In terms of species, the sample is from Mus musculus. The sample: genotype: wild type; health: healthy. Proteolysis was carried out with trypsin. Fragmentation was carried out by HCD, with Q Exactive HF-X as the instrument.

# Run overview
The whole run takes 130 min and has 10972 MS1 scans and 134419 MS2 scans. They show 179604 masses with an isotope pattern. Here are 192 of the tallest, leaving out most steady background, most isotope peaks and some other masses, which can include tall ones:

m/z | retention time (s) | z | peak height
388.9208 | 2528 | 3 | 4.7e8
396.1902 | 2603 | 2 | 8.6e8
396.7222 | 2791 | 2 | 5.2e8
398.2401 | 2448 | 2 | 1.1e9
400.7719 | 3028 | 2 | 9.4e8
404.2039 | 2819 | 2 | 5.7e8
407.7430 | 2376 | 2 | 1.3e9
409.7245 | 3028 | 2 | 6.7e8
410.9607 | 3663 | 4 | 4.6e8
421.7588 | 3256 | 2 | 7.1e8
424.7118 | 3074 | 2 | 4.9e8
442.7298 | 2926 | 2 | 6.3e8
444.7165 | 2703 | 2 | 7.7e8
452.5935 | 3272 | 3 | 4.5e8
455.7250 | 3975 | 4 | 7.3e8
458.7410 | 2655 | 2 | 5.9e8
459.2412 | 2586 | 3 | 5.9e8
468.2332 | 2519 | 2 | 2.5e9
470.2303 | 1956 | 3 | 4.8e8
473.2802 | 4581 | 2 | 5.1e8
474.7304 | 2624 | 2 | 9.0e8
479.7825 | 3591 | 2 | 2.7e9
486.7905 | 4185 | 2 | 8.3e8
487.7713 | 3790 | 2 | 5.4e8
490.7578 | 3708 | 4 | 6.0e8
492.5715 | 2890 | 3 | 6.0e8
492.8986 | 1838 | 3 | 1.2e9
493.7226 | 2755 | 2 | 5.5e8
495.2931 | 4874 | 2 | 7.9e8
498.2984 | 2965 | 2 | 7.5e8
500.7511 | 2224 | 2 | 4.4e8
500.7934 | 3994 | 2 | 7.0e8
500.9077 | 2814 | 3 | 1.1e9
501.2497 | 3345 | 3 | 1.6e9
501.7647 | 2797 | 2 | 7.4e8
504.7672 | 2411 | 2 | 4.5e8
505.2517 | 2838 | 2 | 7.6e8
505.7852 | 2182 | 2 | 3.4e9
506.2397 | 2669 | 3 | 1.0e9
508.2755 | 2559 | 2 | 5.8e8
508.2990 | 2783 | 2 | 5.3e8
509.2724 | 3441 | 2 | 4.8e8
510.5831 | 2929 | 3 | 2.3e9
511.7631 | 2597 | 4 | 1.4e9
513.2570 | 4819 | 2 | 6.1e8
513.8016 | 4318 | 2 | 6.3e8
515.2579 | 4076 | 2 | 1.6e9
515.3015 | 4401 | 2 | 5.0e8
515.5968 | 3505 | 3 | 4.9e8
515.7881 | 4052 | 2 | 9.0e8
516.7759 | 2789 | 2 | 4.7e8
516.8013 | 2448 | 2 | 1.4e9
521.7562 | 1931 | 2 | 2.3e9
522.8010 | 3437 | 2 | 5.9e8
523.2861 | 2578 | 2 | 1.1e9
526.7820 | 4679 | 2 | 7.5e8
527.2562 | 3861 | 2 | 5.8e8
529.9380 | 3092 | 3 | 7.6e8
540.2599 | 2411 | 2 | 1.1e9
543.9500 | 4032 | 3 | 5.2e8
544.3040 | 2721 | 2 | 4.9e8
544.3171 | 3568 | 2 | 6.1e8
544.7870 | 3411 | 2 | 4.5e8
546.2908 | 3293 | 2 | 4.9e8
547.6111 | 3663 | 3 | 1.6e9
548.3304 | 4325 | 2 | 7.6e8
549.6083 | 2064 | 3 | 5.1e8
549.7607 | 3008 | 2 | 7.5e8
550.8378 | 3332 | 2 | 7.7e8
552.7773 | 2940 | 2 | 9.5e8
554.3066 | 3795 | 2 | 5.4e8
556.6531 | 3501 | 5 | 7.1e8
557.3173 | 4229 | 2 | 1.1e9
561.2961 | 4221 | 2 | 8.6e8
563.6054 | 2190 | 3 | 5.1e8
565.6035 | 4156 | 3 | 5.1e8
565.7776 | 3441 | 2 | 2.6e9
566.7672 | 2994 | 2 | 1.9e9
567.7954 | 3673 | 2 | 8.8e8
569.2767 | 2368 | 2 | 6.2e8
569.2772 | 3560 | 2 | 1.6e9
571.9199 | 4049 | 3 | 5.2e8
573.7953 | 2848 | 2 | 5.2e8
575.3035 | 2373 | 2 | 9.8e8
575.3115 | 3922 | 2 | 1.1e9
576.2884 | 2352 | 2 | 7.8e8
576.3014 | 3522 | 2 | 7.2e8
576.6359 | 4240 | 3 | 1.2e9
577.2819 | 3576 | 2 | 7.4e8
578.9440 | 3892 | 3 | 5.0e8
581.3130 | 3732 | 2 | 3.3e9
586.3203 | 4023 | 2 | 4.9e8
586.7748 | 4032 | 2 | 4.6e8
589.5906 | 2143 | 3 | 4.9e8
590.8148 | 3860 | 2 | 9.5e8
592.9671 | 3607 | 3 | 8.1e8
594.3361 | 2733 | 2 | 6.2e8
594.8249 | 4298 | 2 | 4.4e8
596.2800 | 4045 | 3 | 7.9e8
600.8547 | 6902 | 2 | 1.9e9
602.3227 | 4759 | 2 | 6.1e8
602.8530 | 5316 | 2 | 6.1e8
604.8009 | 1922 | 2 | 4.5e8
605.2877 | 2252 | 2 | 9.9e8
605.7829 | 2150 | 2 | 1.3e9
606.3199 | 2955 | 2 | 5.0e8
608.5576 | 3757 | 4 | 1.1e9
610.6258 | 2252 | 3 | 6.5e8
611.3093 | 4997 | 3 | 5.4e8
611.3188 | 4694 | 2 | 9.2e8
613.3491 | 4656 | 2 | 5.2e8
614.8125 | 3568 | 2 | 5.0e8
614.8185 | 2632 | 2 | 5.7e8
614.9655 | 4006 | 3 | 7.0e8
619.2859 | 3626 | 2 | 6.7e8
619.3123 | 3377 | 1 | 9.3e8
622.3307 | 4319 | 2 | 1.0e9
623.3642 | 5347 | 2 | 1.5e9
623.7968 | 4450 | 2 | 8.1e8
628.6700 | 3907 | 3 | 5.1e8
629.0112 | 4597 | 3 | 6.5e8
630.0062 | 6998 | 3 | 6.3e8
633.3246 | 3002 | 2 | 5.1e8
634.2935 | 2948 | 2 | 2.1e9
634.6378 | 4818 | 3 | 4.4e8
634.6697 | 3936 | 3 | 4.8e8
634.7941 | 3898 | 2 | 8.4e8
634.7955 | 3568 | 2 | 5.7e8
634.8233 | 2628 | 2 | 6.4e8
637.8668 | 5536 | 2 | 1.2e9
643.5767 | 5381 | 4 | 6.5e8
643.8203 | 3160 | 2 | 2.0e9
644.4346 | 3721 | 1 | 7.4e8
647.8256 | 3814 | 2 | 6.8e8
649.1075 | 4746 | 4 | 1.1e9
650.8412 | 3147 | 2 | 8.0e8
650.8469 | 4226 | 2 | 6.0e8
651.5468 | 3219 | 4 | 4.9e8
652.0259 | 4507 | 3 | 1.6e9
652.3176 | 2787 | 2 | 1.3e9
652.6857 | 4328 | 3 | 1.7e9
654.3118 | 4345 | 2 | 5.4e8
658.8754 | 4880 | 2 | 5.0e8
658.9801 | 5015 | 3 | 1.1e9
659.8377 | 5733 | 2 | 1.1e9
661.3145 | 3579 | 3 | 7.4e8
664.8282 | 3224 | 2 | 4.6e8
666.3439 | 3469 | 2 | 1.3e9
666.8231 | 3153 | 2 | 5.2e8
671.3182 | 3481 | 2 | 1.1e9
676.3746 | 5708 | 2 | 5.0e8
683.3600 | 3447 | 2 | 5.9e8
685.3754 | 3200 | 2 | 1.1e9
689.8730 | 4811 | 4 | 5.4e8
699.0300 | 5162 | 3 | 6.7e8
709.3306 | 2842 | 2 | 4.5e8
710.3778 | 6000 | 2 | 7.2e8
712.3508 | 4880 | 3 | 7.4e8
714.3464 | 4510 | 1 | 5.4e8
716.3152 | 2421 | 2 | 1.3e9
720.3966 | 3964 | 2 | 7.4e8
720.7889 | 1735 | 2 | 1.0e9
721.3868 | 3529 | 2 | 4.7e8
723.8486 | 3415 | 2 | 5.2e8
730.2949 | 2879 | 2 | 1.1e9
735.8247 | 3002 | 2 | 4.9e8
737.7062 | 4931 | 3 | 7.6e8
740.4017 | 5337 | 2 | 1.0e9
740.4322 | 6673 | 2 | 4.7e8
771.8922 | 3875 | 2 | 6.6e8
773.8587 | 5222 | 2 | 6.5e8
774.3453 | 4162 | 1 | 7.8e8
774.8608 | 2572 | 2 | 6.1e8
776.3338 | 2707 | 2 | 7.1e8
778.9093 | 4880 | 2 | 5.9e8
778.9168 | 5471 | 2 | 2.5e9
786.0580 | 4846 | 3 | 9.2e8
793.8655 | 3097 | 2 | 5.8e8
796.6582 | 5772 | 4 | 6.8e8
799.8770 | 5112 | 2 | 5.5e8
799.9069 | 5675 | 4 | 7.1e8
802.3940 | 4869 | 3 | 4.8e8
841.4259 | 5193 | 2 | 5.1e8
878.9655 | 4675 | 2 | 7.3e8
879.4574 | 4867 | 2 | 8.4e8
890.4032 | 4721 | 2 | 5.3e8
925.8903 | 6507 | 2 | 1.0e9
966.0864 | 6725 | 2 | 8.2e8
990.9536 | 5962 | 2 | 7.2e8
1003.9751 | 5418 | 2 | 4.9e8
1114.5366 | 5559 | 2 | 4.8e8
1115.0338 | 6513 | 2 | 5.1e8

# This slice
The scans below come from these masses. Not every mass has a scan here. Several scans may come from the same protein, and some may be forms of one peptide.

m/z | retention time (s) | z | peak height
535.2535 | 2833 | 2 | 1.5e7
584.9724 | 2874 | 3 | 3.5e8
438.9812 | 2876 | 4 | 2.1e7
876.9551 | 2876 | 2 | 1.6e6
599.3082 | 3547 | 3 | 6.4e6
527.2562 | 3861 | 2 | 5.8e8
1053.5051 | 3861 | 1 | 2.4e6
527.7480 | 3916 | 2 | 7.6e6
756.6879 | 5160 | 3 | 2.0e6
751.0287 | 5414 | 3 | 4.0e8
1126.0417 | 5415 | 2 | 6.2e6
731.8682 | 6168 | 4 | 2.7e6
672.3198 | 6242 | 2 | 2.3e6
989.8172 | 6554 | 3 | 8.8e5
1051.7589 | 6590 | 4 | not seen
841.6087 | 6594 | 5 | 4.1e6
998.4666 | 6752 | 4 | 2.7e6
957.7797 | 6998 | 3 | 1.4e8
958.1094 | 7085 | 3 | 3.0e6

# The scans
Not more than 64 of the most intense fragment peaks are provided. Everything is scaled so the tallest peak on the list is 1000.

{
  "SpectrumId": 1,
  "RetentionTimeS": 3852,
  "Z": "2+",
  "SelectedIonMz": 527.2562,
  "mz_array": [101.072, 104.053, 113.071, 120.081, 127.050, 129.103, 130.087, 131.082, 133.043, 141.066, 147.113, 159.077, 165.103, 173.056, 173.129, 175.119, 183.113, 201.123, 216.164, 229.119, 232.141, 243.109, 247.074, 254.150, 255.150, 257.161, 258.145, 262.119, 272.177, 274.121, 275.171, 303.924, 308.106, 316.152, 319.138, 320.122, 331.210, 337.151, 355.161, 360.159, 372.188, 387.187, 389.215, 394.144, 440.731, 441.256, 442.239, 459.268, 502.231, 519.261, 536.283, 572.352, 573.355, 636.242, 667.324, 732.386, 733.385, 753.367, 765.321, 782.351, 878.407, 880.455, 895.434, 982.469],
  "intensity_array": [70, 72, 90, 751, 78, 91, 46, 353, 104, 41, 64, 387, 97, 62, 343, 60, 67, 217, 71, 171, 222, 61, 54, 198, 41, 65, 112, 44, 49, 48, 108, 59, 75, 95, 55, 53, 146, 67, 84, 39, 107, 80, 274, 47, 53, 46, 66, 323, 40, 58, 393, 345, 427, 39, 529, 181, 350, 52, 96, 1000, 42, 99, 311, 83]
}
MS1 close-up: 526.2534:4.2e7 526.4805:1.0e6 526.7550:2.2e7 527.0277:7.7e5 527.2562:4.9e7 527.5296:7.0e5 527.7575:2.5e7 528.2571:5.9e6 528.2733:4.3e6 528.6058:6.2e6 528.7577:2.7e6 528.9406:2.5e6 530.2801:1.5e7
Possible peptides:
1. ASLDMFNQK | 0.99
From: Hydroxymethylglutaryl-CoA synthase, mitochondrial (Hmgcs2, P54869)
Fragment assignments: 101.072 immonium Q | 104.053 immonium M | 120.081 immonium F | 129.103 y1-H2O | 130.087 y1-NH3 | 131.082 a2 | 141.066 b2-H2O | 147.113 y1 | 159.077 b2 | 173.129 internal-SL-CO | 183.113 internal-SL-H2O | 201.123 internal-SL | 229.119 internal-LD | 243.109 internal-NQ | 247.074 internal-DM | 254.150 b3-H2O | 257.161 y2-H2O | 258.145 y2-NH3 | 262.119 internal-FN | 275.171 y2 | 316.152 internal-SLD | 360.159 internal-LDM | 372.188 y3-NH3 | 387.187 b4 | 389.215 y3 | 394.144 internal-DMF | 519.261 y4-NH3 | 536.283 y4 | 667.324 y5 | 765.321 y6-NH3 | 782.351 y6 | 878.407 y7-NH3 | 895.434 y7 | 982.469 y8
Likely interfering peptide: GDFC[Carbamidomethyl]IQVGR, 2+, precursor 526.25. Ions: 173.056 b2 | 175.119 y1 | 232.141 y2 | 320.122 b3 | 331.210 y3 | 459.268 y4 | 572.352 y5 | 732.386 y6

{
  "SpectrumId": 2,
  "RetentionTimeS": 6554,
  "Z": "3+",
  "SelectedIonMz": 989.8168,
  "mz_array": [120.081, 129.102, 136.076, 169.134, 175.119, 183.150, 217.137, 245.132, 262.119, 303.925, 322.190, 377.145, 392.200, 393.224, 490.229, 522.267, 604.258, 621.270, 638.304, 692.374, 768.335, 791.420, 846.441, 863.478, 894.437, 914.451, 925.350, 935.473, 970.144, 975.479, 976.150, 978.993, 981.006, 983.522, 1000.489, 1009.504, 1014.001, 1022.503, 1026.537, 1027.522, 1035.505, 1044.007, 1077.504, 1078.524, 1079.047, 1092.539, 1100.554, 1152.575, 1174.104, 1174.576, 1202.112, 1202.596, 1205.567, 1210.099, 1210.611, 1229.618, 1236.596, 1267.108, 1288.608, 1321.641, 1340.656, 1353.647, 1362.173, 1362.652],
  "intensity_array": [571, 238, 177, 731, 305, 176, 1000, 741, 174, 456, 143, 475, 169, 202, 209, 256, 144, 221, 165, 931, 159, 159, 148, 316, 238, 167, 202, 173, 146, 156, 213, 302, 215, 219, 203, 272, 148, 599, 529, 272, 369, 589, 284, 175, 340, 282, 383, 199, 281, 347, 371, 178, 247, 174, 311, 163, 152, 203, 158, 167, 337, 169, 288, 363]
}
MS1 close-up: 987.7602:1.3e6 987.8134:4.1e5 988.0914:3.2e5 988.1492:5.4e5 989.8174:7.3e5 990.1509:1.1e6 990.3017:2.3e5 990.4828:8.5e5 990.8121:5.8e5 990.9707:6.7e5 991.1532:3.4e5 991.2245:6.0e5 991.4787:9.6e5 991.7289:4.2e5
Possible peptides:
1. LMFNDFLSSSSDKQNNLYK[Carbamyl]GLEAFR | 0.90
From: Hydroxymethylglutaryl-CoA synthase, mitochondrial (Hmgcs2, P54869)
Fragment assignments: 120.081 immonium F | 136.076 immonium Y | 175.119 y1 | 217.137 a2 | 245.132 b2 | 262.119 internal-FN | 322.190 y2 | 377.145 internal-FND | 392.200 b3 | 393.224 y3 | 490.229 internal-NDFL | 522.267 y4 | 621.270 b5 | 692.374 y6 | 768.335 b6 | 846.441 y7-NH3 | 863.478 y7 | 1000.489 y17++ | 1009.504 y8-NH3 | 1026.537 y8 | 1035.505 y18-NH3++ | 1044.007 y18++ | 1100.554 y19++ | 1353.647 y23-NH3++

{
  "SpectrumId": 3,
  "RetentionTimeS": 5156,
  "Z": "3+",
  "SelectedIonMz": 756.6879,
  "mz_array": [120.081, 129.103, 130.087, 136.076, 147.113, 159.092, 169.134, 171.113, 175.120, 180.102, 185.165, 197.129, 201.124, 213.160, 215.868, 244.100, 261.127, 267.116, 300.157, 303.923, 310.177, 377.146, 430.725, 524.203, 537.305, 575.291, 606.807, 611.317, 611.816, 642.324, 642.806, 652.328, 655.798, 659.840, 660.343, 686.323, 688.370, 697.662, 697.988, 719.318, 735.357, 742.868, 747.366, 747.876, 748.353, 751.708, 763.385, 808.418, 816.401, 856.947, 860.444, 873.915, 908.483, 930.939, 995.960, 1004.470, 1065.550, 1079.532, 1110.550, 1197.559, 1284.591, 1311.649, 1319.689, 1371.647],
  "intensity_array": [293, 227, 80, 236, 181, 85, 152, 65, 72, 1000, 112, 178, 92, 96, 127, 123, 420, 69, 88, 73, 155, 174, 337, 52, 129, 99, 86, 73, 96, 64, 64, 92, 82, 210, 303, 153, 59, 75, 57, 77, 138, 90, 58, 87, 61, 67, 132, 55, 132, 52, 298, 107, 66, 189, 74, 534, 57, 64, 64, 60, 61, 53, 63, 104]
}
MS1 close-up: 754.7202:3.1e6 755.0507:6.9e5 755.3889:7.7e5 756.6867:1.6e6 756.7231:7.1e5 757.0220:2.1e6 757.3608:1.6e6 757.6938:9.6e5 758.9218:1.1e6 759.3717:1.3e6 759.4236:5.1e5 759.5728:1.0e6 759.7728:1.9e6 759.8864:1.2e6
Possible peptides:
1. LM[Oxidation]FNDFLSSSSDKQN[Deamidated]NLYK | 0.95
From: Hydroxymethylglutaryl-CoA synthase, mitochondrial (Hmgcs2, P54869)
Fragment assignments: 120.081 immonium F | 129.103 y1-H2O | 130.087 y1-NH3 | 136.076 immonium Y | 147.113 y1 | 197.129 b2-CH4SO | 261.127 b2 | 310.177 y2 | 377.146 internal-FND | 537.305 y4 | 642.806 y11++ | 652.328 y5 | 686.323 y12++ | 735.357 parent-CH4SO+++ | 742.868 y13++ | 816.401 y14++ | 873.915 y15++ | 908.483 y7 | 930.939 y16++ | 995.960 y17-NH3++ | 1004.470 y17++ | 1110.550 y9 | 1197.559 y10 | 1284.591 y11 | 1371.647 y12

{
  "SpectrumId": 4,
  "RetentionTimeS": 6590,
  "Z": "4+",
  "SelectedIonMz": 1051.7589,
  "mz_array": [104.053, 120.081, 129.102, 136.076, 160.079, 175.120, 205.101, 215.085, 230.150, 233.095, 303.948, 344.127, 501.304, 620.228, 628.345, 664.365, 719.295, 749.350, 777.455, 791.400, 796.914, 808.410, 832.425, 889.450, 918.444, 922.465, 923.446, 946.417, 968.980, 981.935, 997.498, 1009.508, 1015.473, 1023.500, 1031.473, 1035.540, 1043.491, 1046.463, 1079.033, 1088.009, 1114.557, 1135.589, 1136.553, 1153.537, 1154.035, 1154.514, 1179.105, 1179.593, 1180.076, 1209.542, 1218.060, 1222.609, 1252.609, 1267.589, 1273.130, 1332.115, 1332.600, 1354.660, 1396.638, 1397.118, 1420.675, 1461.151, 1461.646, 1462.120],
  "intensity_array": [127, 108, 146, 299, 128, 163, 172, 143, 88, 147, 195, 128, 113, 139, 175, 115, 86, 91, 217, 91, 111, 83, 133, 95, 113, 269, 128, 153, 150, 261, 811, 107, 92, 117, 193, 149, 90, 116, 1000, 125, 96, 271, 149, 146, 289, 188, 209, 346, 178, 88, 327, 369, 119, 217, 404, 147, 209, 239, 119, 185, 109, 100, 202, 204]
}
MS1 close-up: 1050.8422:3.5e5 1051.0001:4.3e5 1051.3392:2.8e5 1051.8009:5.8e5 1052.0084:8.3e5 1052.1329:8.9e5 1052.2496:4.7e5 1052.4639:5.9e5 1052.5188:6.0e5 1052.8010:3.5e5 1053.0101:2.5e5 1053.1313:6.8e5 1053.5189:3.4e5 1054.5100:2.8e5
Possible peptides:
1. TKASLYLSTNN[Deamidated]GNMYTSSLYGC[Carbamidomethyl]LASLLSHHSAQELAGSR | 0.60
2. TKASLYLSTN[Deamidated]NGNMYTSSLYGC[Carbamidomethyl]LASLLSHHSAQELAGSR | 0.10
3. TKASLYLSTNNGN[Deamidated]MYTSSLYGC[Carbamidomethyl]LASLLSHHSAQELAGSR | 0.10
4. TKASLYLSTNNGNMYTSSLYGC[Carbamidomethyl]LASLLSHHSAQELAGSR picked at isotope +1 | 0.05
From: Hydroxymethylglutaryl-CoA synthase, mitochondrial (Hmgcs2, P54869)
Fragment assignments under the best match: 104.053 immonium M | 136.076 immonium Y | 175.120 y1 | 230.150 b2 | 501.304 b5 | 664.365 b6 | 777.455 b7 | 796.914 y15++ | 832.425 y16++ | 968.980 y18++ | 997.498 y19++ | 1015.473 b19-H2O++ | 1079.033 y20++ | 1222.609 y23++ | 1273.130 y24++ | 1354.660 y25++

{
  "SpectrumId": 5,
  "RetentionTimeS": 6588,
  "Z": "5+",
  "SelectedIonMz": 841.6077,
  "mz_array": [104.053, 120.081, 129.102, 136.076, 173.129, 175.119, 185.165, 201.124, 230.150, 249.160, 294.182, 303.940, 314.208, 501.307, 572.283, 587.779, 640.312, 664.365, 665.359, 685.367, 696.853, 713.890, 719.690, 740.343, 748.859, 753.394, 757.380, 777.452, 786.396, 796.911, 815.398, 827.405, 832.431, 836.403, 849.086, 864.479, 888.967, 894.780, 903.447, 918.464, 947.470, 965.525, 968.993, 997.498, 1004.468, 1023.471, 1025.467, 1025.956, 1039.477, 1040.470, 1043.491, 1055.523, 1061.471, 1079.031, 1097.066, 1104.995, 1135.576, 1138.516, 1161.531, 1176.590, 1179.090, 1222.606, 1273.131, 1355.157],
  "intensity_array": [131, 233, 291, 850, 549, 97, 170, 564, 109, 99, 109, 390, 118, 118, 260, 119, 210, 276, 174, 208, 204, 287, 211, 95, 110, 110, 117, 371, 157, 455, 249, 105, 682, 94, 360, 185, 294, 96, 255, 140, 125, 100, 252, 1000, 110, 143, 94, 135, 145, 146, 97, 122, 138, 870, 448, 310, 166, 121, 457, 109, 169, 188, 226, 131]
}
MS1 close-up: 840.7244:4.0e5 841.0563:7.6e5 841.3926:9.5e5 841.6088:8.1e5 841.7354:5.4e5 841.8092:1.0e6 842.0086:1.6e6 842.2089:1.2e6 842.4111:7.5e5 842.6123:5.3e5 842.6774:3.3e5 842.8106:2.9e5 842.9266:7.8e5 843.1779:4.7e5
Possible peptides:
1. TKASLYLSTNN[Deamidated]GNMYTSSLYGC[Carbamidomethyl]LASLLSHHSAQELAGSR | 0.65
2. TKASLYLSTNNGN[Deamidated]MYTSSLYGC[Carbamidomethyl]LASLLSHHSAQELAGSR | 0.15
3. TKASLYLSTN[Deamidated]NGNMYTSSLYGC[Carbamidomethyl]LASLLSHHSAQELAGSR | 0.10
From: Hydroxymethylglutaryl-CoA synthase, mitochondrial (Hmgcs2, P54869)
Fragment assignments under the best match: 104.053 immonium M | 136.076 immonium Y | 173.129 internal-SL-CO | 175.119 y1 | 201.124 internal-SL | 230.150 b2 | 314.208 internal-SLL | 501.307 b5 | 640.312 y12++ | 664.365 b6 | 696.853 y13++ | 719.690 y20+++ | 740.343 b14-NH3++ | 748.859 b14++ | 753.394 y14++ | 757.380 y21+++ | 777.452 b7 | 786.396 y22+++ | 796.911 y15++ | 815.398 y23+++ | 832.431 y16++ | 849.086 y24+++ | 864.479 b8 | 888.967 y17++ | 903.447 y25+++ | 918.464 y9 | 965.525 b9 | 968.993 y18++ | 997.498 y19++ | 1055.523 y10 | 1079.031 y20++ | 1135.576 y21++ | 1176.590 b11-H2O | 1179.090 y22++ | 1222.606 y23++ | 1273.131 y24++

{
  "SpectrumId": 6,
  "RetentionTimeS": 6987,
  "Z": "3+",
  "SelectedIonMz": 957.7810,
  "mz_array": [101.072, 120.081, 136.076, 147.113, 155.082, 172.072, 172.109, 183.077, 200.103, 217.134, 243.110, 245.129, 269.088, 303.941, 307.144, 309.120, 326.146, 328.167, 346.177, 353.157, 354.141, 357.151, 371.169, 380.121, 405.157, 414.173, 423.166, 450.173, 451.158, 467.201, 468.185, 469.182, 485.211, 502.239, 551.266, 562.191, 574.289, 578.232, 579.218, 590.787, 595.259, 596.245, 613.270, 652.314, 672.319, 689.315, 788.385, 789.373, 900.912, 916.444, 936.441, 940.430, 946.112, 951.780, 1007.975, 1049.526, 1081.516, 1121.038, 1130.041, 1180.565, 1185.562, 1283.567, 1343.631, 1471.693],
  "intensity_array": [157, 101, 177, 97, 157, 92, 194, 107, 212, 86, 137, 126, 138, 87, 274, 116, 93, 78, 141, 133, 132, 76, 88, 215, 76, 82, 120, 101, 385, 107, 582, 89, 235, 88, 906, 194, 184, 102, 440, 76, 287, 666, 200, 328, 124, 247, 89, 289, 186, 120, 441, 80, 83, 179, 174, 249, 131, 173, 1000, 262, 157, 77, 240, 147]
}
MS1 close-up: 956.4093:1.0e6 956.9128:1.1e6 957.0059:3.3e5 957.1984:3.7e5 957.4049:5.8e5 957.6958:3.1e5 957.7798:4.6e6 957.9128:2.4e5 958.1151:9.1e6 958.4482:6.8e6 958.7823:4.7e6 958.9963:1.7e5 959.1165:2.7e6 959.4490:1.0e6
Possible peptides:
1. QAGNNQPFTLDDVQYMIFHTPFC[Carbamidomethyl]K | 0.99
From: Hydroxymethylglutaryl-CoA synthase, mitochondrial (Hmgcs2, P54869)
Fragment assignments: 101.072 a1 | 120.081 immonium F | 136.076 immonium Y | 147.113 y1 | 172.072 internal-GN | 172.109 a2 | 183.077 b2-NH3 | 200.103 b2 | 217.134 internal-PF-CO | 243.110 internal-NQ | 245.129 internal-PF | 307.144 y2 | 328.167 internal-PFT-H2O | 346.177 internal-PFT | 353.157 b4-H2O | 354.141 b4-NH3 | 357.151 internal-NNQ | 371.169 b4 | 405.157 internal-PFC[Carbamidomethyl] | 414.173 internal-GNNQ | 467.201 b5-H2O | 468.185 b5-NH3 | 485.211 b5 | 551.266 y4 | 574.289 internal-PFTLD | 590.787 y9++ | 595.259 b6-H2O | 596.245 b6-NH3 | 613.270 b6 | 652.314 y5 | 672.319 y10++ | 689.315 internal-PFTLDD | 789.373 y6 | 900.912 y14++ | 936.441 y7 | 940.430 b9-H2O | 951.780 parent-H2O+++ | 1007.975 y16++ | 1049.526 y8 | 1081.516 y17++ | 1121.038 y18-H2O++ | 1130.041 y18++ | 1180.565 y9 | 1185.562 y19-NH3++ | 1283.567 b12-H2O | 1343.631 y10 | 1471.693 y11

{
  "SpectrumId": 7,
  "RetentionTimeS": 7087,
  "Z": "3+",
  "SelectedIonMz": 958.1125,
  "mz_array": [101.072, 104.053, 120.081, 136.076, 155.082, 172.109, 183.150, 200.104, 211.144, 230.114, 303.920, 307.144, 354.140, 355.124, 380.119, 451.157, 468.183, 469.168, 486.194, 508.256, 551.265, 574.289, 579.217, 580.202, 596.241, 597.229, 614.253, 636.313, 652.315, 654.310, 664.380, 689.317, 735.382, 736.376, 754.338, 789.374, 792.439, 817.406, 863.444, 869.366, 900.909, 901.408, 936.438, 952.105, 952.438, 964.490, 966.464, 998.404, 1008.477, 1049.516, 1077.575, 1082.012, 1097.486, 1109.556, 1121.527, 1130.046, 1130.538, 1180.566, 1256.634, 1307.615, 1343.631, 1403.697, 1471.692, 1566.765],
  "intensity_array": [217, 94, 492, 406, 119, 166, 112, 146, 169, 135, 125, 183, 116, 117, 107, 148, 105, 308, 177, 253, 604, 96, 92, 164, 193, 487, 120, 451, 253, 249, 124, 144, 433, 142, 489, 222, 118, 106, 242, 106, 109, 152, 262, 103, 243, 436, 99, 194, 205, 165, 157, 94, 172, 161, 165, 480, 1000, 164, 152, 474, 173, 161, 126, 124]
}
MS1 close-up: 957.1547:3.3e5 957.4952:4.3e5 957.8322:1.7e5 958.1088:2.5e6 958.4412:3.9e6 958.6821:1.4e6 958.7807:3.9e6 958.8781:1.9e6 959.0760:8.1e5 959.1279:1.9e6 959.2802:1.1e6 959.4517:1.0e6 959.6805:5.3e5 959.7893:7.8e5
Compared with scan 6, the neutral mass is about 0.99 Da heavier. Recurring here: scan 6's y6, y7, y8, y9, y10, y11, y14++ and y18++. Shifted by that mass: that scan's b5 to 486.194, b6 to 614.253.
Possible peptides:
1. QAGN[Deamidated]NQPFTLDDVQYMIFHTPFC[Carbamidomethyl]K | 0.85
2. QAGNN[Deamidated]QPFTLDDVQYMIFHTPFC[Carbamidomethyl]K | 0.15
From: Hydroxymethylglutaryl-CoA synthase, mitochondrial (Hmgcs2, P54869)
Fragment assignments under the best match: 101.072 a1 | 104.053 immonium M | 120.081 immonium F | 136.076 immonium Y | 172.109 a2 | 200.104 b2 | 307.144 y2 | 354.140 b4-H2O | 355.124 b4-NH3 | 468.183 b5-H2O | 469.168 b5-NH3 | 486.194 b5 | 551.265 y4 | 574.289 internal-PFTLD | 596.241 b6-H2O | 597.229 b6-NH3 | 614.253 b6 | 652.315 y5 | 689.317 internal-PFTLDD | 789.374 y6 | 900.909 y14++ | 901.408 y14++ 13C | 936.438 y7 | 952.105 parent-H2O+++ | 952.438 parent-NH3+++ | 1049.516 y8 | 1121.527 y18-NH3++ | 1130.046 y18++ | 1180.566 y9 | 1343.631 y10 | 1471.692 y11

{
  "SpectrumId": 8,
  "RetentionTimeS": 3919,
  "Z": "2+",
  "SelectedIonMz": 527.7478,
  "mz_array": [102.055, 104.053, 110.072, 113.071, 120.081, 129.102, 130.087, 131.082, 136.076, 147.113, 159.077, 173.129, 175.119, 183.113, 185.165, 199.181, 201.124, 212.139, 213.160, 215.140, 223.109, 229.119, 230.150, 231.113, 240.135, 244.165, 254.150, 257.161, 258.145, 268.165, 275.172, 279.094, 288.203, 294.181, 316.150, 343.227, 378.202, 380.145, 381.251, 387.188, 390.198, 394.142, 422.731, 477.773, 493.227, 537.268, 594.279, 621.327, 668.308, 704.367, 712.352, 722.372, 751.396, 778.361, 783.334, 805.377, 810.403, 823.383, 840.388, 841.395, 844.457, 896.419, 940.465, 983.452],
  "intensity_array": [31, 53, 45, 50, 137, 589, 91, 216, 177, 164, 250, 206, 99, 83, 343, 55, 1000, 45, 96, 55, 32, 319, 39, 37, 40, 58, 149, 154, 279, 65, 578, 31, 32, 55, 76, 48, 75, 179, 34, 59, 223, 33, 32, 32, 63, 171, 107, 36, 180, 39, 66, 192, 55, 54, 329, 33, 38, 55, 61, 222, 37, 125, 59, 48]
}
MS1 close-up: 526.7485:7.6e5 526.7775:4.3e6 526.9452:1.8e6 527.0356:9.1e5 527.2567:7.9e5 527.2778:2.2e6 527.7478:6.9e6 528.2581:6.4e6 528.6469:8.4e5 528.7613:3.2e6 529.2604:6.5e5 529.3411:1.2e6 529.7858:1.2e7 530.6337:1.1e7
Against scan 1, the neutral mass is about 0.98 Da heavier. Recurring here: that scan's b2, b4, y1 and y2. Moved by the same mass: that scan's y3 to 390.198, y4 to 537.268, y5 to 668.308, y6 to 783.334, y7 to 896.419.
Possible peptides:
1. ASLDMFN[Deamidated]QK | 0.99
From: Hydroxymethylglutaryl-CoA synthase, mitochondrial (Hmgcs2, P54869)
Fragment assignments: 104.053 immonium M | 120.081 immonium F | 129.102 y1-H2O | 130.087 y1-NH3 | 131.082 a2 | 147.113 y1 | 159.077 b2 | 244.165 a3 | 254.150 b3-H2O | 257.161 y2-H2O | 258.145 y2-NH3 | 275.172 y2 | 316.150 internal-SLD | 387.188 b4 | 390.198 y3 | 394.142 internal-DMF | 537.268 y4 | 668.308 y5 | 783.334 y6 | 896.419 y7 | 983.452 y8

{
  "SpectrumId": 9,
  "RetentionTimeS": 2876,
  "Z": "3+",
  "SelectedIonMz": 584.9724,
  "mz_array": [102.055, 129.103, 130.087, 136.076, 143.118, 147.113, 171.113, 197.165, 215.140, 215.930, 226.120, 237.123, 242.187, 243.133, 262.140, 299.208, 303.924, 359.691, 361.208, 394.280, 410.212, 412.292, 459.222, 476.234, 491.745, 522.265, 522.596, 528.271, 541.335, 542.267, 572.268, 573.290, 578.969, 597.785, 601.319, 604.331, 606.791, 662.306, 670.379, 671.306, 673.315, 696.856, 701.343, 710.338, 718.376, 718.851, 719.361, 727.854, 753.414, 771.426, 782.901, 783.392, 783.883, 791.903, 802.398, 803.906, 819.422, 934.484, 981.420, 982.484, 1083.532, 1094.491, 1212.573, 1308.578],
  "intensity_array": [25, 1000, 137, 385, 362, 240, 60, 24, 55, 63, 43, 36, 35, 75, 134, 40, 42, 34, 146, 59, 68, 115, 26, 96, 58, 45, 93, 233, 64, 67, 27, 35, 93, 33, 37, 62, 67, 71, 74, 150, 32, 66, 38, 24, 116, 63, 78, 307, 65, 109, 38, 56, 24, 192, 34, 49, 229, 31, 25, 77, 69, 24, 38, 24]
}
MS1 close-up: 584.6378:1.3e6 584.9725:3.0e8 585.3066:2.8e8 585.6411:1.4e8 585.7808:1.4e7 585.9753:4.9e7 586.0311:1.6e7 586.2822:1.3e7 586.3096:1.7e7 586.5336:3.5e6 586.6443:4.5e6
Possible peptides:
1. GLKLEETYTNKDVDK | 0.99
From: Hydroxymethylglutaryl-CoA synthase, mitochondrial (Hmgcs2, P54869)
Fragment assignments: 102.055 immonium E | 129.103 y1-H2O | 130.087 y1-NH3 | 136.076 immonium Y | 143.118 a2 | 147.113 y1 | 171.113 b2 | 215.140 internal-LE-CO | 242.187 internal-LK | 243.133 internal-LE | 262.140 y2 | 299.208 b3 | 359.691 y6++ | 361.208 y3 | 394.280 b4-H2O | 410.212 y7++ | 412.292 b4 | 459.222 internal-TNKD | 476.234 y4 | 491.745 y8++ | 528.271 y13+++ | 541.335 b5 | 542.267 y9++ | 578.969 parent-H2O+++ | 597.785 y10-H2O++ | 604.331 y5 | 606.791 y10++ | 662.306 y11-H2O++ | 670.379 b6 | 671.306 y11++ | 696.856 b12++ | 701.343 y6-NH3 | 718.376 y6 | 718.851 y12-H2O++ | 727.854 y12++ | 753.414 b7-H2O | 771.426 b7 | 782.901 y13-H2O++ | 783.392 y13-NH3++ | 791.903 y13++ | 802.398 y7-NH3 | 803.906 b14++ | 819.422 y7 | 934.484 b8 | 982.484 y8 | 1083.532 y9 | 1212.573 y10

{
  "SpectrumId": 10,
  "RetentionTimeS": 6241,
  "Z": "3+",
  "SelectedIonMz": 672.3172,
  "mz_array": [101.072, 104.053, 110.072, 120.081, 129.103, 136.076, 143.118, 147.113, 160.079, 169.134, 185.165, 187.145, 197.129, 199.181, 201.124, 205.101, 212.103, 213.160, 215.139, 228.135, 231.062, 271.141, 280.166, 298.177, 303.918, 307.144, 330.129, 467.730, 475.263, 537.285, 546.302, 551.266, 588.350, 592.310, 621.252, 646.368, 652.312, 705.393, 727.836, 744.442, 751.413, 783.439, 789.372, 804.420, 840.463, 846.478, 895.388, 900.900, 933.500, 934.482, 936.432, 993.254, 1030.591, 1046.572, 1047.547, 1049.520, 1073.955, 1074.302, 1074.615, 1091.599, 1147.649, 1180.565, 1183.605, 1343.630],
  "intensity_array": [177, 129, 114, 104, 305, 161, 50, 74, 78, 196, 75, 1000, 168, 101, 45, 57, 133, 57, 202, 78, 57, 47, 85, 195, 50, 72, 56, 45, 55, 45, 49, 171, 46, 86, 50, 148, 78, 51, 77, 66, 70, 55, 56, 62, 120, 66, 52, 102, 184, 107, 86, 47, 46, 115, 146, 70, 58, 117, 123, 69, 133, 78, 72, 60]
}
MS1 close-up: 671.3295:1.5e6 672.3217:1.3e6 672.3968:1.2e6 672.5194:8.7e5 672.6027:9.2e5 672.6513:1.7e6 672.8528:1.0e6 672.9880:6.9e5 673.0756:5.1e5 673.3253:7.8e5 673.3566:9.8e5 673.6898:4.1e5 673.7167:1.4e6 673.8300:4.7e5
Compared with scan 6, this peptide measures about 856.39 Da lighter. The peaks in common include that scan's y4, y5, y6, y7, y8, y9, y10 and y14++.
Possible peptides:
1. TLDDVQYMIFHTPFC[Carbamidomethyl]K | 0.99
From: Hydroxymethylglutaryl-CoA synthase, mitochondrial (Hmgcs2, P54869)
Fragment assignments: 101.072 immonium Q | 104.053 immonium M | 110.072 immonium H | 120.081 immonium F | 129.103 y1-H2O | 136.076 immonium Y | 147.113 y1 | 187.145 a2 | 197.129 b2-H2O | 215.139 b2 | 228.135 internal-VQ | 231.062 internal-DD | 307.144 y2 | 330.129 internal-DDV | 551.266 y4 | 652.312 y5 | 727.836 y11-NH3++ | 789.372 y6 | 900.900 y14++ | 936.432 y7 | 1049.520 y8 | 1180.565 y9 | 1343.630 y10

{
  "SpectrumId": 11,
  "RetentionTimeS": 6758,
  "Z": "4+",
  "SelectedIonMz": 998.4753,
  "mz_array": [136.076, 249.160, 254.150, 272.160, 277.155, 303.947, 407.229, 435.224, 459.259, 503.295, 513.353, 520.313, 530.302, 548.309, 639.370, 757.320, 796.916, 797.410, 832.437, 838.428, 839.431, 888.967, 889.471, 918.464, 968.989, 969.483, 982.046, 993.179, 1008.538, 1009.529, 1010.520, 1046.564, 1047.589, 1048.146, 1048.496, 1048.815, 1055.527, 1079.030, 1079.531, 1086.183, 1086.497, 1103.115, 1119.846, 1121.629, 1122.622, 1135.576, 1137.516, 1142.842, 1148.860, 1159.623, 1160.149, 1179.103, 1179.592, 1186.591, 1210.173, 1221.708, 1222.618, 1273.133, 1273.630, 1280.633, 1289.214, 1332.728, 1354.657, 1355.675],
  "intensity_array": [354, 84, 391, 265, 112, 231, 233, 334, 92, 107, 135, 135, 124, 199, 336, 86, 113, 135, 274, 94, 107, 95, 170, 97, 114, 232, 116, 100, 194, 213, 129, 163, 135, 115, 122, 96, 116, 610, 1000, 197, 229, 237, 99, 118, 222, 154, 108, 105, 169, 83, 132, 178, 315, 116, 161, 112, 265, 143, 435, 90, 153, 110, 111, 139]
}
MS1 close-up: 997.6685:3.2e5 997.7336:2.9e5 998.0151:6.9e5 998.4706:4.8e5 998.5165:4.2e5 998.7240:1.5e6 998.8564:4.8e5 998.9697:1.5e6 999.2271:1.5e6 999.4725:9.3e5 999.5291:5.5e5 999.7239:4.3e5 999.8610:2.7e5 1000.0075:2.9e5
Possible peptides:
1. ASLYLSTNNGNM[Oxidation]YTSSLYGC[Carbamidomethyl]LASLLSHHSAQELAGSR picked at isotope +1 | 0.40
2. ASLYLSTNN[Deamidated]GNM[Oxidation]YTSSLYGC[Carbamidomethyl]LASLLSHHSAQELAGSR | 0.30
3. ASLYLSTN[Deamidated]NGNM[Oxidation]YTSSLYGC[Carbamidomethyl]LASLLSHHSAQELAGSR | 0.05
4. ASLYLSTNNGN[Deamidated]M[Oxidation]YTSSLYGC[Carbamidomethyl]LASLLSHHSAQELAGSR | 0.05
From: Hydroxymethylglutaryl-CoA synthase, mitochondrial (Hmgcs2, P54869)
Fragment assignments under the best match: 136.076 immonium Y | 254.150 b3-H2O | 272.160 b3 | 407.229 a4 | 435.224 b4 | 503.295 y5 | 520.313 a5 | 530.302 b5-H2O | 548.309 b5 | 796.916 y15++ | 797.410 y15++ 13C | 832.437 y16++ | 888.967 y17++ | 889.471 y17++ 13C | 918.464 y9 | 968.989 y18++ | 969.483 y18++ 13C | 1055.527 y10 | 1079.030 y20++ | 1079.531 y20++ 13C | 1135.576 y21++ | 1179.103 y22++ | 1222.618 y23++ | 1273.133 y24++ | 1273.630 y24++ 13C | 1354.657 y25++

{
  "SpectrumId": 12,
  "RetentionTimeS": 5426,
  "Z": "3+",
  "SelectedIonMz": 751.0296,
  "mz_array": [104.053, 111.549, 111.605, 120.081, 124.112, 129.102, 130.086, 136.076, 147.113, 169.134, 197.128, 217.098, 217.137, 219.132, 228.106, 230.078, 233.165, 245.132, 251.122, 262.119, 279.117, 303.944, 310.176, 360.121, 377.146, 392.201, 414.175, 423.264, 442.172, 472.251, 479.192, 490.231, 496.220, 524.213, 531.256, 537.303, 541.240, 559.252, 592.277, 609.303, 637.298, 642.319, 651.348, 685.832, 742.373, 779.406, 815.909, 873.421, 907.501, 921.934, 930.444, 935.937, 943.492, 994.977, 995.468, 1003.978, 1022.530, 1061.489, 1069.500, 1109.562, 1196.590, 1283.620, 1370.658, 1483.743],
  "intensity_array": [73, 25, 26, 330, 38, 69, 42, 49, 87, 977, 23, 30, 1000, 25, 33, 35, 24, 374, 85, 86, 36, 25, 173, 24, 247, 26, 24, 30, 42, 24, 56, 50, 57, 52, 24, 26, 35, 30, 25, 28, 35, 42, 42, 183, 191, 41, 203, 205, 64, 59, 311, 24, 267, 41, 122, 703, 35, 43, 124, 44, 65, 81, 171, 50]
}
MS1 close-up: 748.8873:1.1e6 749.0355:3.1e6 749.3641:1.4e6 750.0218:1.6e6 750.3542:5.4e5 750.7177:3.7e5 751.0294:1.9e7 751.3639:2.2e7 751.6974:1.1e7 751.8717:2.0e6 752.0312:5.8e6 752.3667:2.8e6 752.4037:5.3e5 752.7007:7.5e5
Compared with scan 3, the neutral mass is about 16.97 Da lighter. Recurring here: scan 3's y1, y2 and y4.
Possible peptides:
1. LMFNDFLSSSSDKQNNLYK | 0.99
From: Hydroxymethylglutaryl-CoA synthase, mitochondrial (Hmgcs2, P54869)
Fragment assignments: 104.053 immonium M | 120.081 immonium F | 129.102 y1-H2O | 130.086 y1-NH3 | 136.076 immonium Y | 147.113 y1 | 217.137 a2 | 230.078 internal-ND | 245.132 b2 | 251.122 internal-MF-CO | 262.119 internal-FN | 279.117 internal-MF | 310.176 y2 | 377.146 internal-FND | 392.201 b3 | 423.264 y3 | 490.231 internal-NDFL | 524.213 internal-FNDF | 537.303 y4 | 642.319 y11++ | 651.348 y5 | 685.832 y12++ | 742.373 y13++ | 779.406 y6 | 815.909 y14++ | 873.421 y15++ | 907.501 y7 | 921.934 y16-NH3++ | 930.444 y16++ | 994.977 y17-H2O++ | 995.468 y17-NH3++ | 1003.978 y17++ | 1022.530 y8 | 1069.500 y18++ | 1109.562 y9 | 1196.590 y10 | 1283.620 y11 | 1370.658 y12 | 1483.743 y13

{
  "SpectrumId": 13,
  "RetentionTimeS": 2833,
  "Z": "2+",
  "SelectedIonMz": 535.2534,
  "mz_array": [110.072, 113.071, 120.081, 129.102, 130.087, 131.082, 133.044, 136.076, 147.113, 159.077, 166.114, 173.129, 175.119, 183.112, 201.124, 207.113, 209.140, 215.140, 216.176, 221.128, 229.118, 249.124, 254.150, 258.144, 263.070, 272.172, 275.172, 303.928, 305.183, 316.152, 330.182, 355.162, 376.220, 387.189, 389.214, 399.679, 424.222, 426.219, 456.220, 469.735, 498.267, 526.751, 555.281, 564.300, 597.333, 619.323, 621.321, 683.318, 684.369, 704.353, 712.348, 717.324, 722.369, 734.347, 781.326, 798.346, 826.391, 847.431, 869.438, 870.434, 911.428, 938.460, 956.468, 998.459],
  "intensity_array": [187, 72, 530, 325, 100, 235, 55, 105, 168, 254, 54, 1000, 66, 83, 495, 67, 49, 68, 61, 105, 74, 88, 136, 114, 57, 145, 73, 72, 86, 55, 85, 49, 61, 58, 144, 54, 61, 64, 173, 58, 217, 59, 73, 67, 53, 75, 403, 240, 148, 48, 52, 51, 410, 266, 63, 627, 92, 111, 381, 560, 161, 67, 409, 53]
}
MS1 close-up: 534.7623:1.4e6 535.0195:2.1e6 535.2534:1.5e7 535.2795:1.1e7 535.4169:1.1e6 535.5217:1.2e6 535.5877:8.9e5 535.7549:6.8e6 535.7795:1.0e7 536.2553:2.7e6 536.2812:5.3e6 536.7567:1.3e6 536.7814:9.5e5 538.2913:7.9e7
Compared with scan 1, this peptide measures about 15.99 Da heavier. The peaks in common include that scan's b2, b4, y1, y2 and y3. Moved by the same mass: that scan's y5 to 683.318, y6 to 798.346, y7 to 911.428, y8 to 998.459.
Possible peptides:
1. ASLDM[Oxidation]FNQK | 0.99
From: Hydroxymethylglutaryl-CoA synthase, mitochondrial (Hmgcs2, P54869)
Fragment assignments: 120.081 immonium F | 129.102 y1-H2O | 130.087 y1-NH3 | 131.082 a2 | 147.113 y1 | 159.077 b2 | 254.150 b3-H2O | 258.144 y2-NH3 | 275.172 y2 | 316.152 internal-SLD | 387.189 b4 | 389.214 y3 | 399.679 y6++ | 424.222 y7-CH4SO++ | 456.220 y7++ | 619.323 y5-CH4SO | 683.318 y5 | 734.347 y6-CH4SO | 781.326 y6-NH3 | 798.346 y6 | 847.431 y7-CH4SO | 911.428 y7 | 998.459 y8
Likely interfering peptide: SIGESVPEPR, 2+, precursor 535.78. Ions: 175.119 y1 | 201.124 b2 | 272.172 y2 | 498.267 y4 | 597.333 y5 | 684.369 y6 | 870.434 y8

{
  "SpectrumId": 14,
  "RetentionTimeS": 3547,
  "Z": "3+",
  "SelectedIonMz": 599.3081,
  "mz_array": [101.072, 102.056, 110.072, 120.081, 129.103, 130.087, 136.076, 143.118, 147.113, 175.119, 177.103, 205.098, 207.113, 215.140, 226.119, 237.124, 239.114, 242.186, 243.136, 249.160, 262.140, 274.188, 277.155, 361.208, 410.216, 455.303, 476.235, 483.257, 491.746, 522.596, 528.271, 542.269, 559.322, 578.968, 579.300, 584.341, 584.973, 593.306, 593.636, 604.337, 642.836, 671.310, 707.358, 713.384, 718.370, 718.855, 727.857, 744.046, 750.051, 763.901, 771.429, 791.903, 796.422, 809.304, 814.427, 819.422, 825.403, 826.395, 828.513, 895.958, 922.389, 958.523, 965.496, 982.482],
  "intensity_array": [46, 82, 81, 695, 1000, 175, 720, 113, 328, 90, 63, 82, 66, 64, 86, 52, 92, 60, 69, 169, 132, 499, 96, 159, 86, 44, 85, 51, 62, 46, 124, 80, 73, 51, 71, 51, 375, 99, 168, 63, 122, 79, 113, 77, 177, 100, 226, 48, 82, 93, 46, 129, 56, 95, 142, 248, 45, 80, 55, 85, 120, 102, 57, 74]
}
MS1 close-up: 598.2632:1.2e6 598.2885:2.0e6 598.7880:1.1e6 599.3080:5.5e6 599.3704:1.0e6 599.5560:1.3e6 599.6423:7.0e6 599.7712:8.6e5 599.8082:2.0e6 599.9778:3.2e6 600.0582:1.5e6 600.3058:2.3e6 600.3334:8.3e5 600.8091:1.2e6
Relative to scan 9, the neutral mass is about 43.01 Da heavier. Recurring here: scan 9's y7++, y8, y8++, y9++, y11++, y12++, y13++ and y13+++. Shifted by that mass, divided by the ion's charge: scan 9's b4 to 455.303, b5 to 584.341, b6 to 713.384, b7 to 814.427, b14++ to 825.403.
Possible peptides:
1. [Carbamyl]-GLKLEETYTNKDVDK | 0.80
From: Hydroxymethylglutaryl-CoA synthase, mitochondrial (Hmgcs2, P54869), if the peptide is right
Fragment assignments: 102.056 immonium E | 129.103 y1-H2O | 130.087 y1-NH3 | 136.076 immonium Y | 147.113 y1 | 215.140 internal-LE-CO | 242.186 internal-LK | 243.136 internal-LE | 262.140 y2 | 361.208 y3 | 410.216 y7++ | 455.303 b4 | 476.235 y4 | 491.746 y8++ | 528.271 y13+++ | 542.269 y9++ | 584.341 b5 | 593.306 parent-H2O+++ | 593.636 parent-NH3+++ | 604.337 y5 | 671.310 y11++ | 713.384 b6 | 718.370 y6 | 718.855 y12-H2O++ | 727.857 y12++ | 791.903 y13++ | 796.422 b7-H2O | 814.427 b7 | 819.422 y7 | 825.403 b14++ | 982.482 y8

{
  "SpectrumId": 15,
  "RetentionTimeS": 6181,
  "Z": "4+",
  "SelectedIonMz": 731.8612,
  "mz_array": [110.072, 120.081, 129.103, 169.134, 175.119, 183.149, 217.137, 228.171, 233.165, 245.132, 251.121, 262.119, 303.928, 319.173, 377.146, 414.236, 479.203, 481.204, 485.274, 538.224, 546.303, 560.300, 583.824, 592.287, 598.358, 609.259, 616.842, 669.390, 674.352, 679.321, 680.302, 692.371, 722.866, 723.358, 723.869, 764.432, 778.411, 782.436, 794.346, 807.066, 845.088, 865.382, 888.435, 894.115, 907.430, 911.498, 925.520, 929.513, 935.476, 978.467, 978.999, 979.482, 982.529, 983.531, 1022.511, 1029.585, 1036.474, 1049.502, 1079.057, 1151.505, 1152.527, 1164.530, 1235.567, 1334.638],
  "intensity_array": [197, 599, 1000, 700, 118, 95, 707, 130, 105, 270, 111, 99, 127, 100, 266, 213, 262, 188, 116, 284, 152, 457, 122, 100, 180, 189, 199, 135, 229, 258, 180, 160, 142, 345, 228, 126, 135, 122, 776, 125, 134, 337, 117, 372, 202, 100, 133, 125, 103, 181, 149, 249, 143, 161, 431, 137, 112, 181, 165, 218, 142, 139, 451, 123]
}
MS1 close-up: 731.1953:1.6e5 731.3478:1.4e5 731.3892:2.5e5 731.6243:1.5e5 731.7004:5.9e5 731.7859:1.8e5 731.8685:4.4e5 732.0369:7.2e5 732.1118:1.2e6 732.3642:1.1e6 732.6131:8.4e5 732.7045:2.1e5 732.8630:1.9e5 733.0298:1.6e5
Against scan 2, the neutral mass is about 43.01 Da lighter. Shared peaks include that scan's b2, y1 and y6. Moved by the same mass, divided by the ion's charge: that scan's y8 to 983.531, y17++ to 978.999, y18++ to 1022.511, y19++ to 1079.057.
Possible peptides:
1. LMFNDFLSSSSDKQNNLYKGLEAFR | 0.90
From: Hydroxymethylglutaryl-CoA synthase, mitochondrial (Hmgcs2, P54869)
Fragment assignments: 120.081 immonium F | 175.119 y1 | 217.137 a2 | 245.132 b2 | 377.146 internal-FND | 674.352 y6-H2O | 692.371 y6 | 807.066 y21+++ | 845.088 y22+++ | 894.115 y23+++ | 935.476 y16++ | 978.999 y17++ | 983.531 y8 | 1022.511 y18++ | 1079.057 y19++

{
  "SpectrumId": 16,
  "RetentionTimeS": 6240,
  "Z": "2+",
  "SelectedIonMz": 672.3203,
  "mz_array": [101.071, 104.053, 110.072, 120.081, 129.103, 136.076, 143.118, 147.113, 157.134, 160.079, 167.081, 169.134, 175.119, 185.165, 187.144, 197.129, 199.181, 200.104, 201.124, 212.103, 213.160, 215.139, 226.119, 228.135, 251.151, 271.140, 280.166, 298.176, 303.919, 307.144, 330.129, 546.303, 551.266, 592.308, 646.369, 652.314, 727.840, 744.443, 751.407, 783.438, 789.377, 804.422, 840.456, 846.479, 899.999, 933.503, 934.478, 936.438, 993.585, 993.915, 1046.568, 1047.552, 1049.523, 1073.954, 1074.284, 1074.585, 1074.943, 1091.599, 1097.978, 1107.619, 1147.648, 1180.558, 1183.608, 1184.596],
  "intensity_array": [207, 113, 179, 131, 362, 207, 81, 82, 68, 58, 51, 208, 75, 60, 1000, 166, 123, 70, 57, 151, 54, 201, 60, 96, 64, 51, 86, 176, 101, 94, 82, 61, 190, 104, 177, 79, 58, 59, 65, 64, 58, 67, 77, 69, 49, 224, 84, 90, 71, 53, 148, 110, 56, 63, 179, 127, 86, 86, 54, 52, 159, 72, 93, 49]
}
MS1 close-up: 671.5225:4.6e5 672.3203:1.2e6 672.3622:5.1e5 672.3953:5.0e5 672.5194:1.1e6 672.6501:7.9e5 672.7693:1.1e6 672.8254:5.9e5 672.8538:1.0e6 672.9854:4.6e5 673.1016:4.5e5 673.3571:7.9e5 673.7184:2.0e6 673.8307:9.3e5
Against scan 10, the neutral mass is about 671.30 Da lighter. The two peak together, so the shorter may have broken off the longer in the ion source. Shared peaks include that scan's y1, y2, y4, y5, y6, y7, y8 and y9.
Possible peptides:
1. YMIFHTPFC[Carbamidomethyl]K | 0.99
From: Hydroxymethylglutaryl-CoA synthase, mitochondrial (Hmgcs2, P54869)
Fragment assignments: 104.053 immonium M | 110.072 immonium H | 120.081 immonium F | 129.103 y1-H2O | 136.076 immonium Y | 147.113 y1 | 307.144 y2 | 551.266 y4 | 652.314 y5 | 789.377 y6 | 936.438 y7 | 1049.523 y8 | 1180.558 y9

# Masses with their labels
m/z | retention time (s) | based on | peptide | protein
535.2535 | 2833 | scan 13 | ASLDM[Oxidation]FNQK | Hmgcs2
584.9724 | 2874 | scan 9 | GLKLEETYTNKDVDK | Hmgcs2
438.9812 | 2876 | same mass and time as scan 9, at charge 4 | GLKLEETYTNKDVDK | Hmgcs2
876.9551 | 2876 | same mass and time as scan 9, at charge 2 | GLKLEETYTNKDVDK | Hmgcs2
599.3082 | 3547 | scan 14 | [Carbamyl]-GLKLEETYTNKDVDK (uncertain) | Hmgcs2, if the peptide is right
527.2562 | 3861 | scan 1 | ASLDMFNQK | Hmgcs2
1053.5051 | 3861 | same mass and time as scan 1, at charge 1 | ASLDMFNQK | Hmgcs2
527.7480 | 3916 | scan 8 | ASLDMFN[Deamidated]QK | Hmgcs2
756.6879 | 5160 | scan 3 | LM[Oxidation]FNDFLSSSSDKQN[Deamidated]NLYK | Hmgcs2
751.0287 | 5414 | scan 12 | LMFNDFLSSSSDKQNNLYK | Hmgcs2
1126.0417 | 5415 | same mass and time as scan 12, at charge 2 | LMFNDFLSSSSDKQNNLYK | Hmgcs2
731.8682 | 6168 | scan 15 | LMFNDFLSSSSDKQNNLYKGLEAFR | Hmgcs2
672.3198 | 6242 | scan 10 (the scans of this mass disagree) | TLDDVQYMIFHTPFC[Carbamidomethyl]K | Hmgcs2
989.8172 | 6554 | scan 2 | LMFNDFLSSSSDKQNNLYK[Carbamyl]GLEAFR | Hmgcs2
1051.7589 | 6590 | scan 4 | TKASLYLSTNN[Deamidated]GNMYTSSLYGC[Carbamidomethyl]LASLLSHHSAQELAGSR (modification uncertain) | Hmgcs2
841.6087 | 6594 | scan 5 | TKASLYLSTNN[Deamidated]GNMYTSSLYGC[Carbamidomethyl]LASLLSHHSAQELAGSR (uncertain) | Hmgcs2
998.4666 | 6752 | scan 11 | ASLYLSTNNGNM[Oxidation]YTSSLYGC[Carbamidomethyl]LASLLSHHSAQELAGSR picked at isotope +1 (modification uncertain) | Hmgcs2
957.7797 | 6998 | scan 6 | QAGNNQPFTLDDVQYMIFHTPFC[Carbamidomethyl]K | Hmgcs2
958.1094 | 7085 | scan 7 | QAGN[Deamidated]NQPFTLDDVQYMIFHTPFC[Carbamidomethyl]K (site uncertain) | Hmgcs2

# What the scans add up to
- Scans 1, 2, 3, 4, 5, 6, 7, 8, 9, 10, 11, 12, 13, 15 and 16: 9 peptides of Hydroxymethylglutaryl-CoA synthase, mitochondrial (Hmgcs2, P54869). These scans cover residues 283-306, 315-354 and 359-406 of its 508 residues. Scan 14 may belong here too.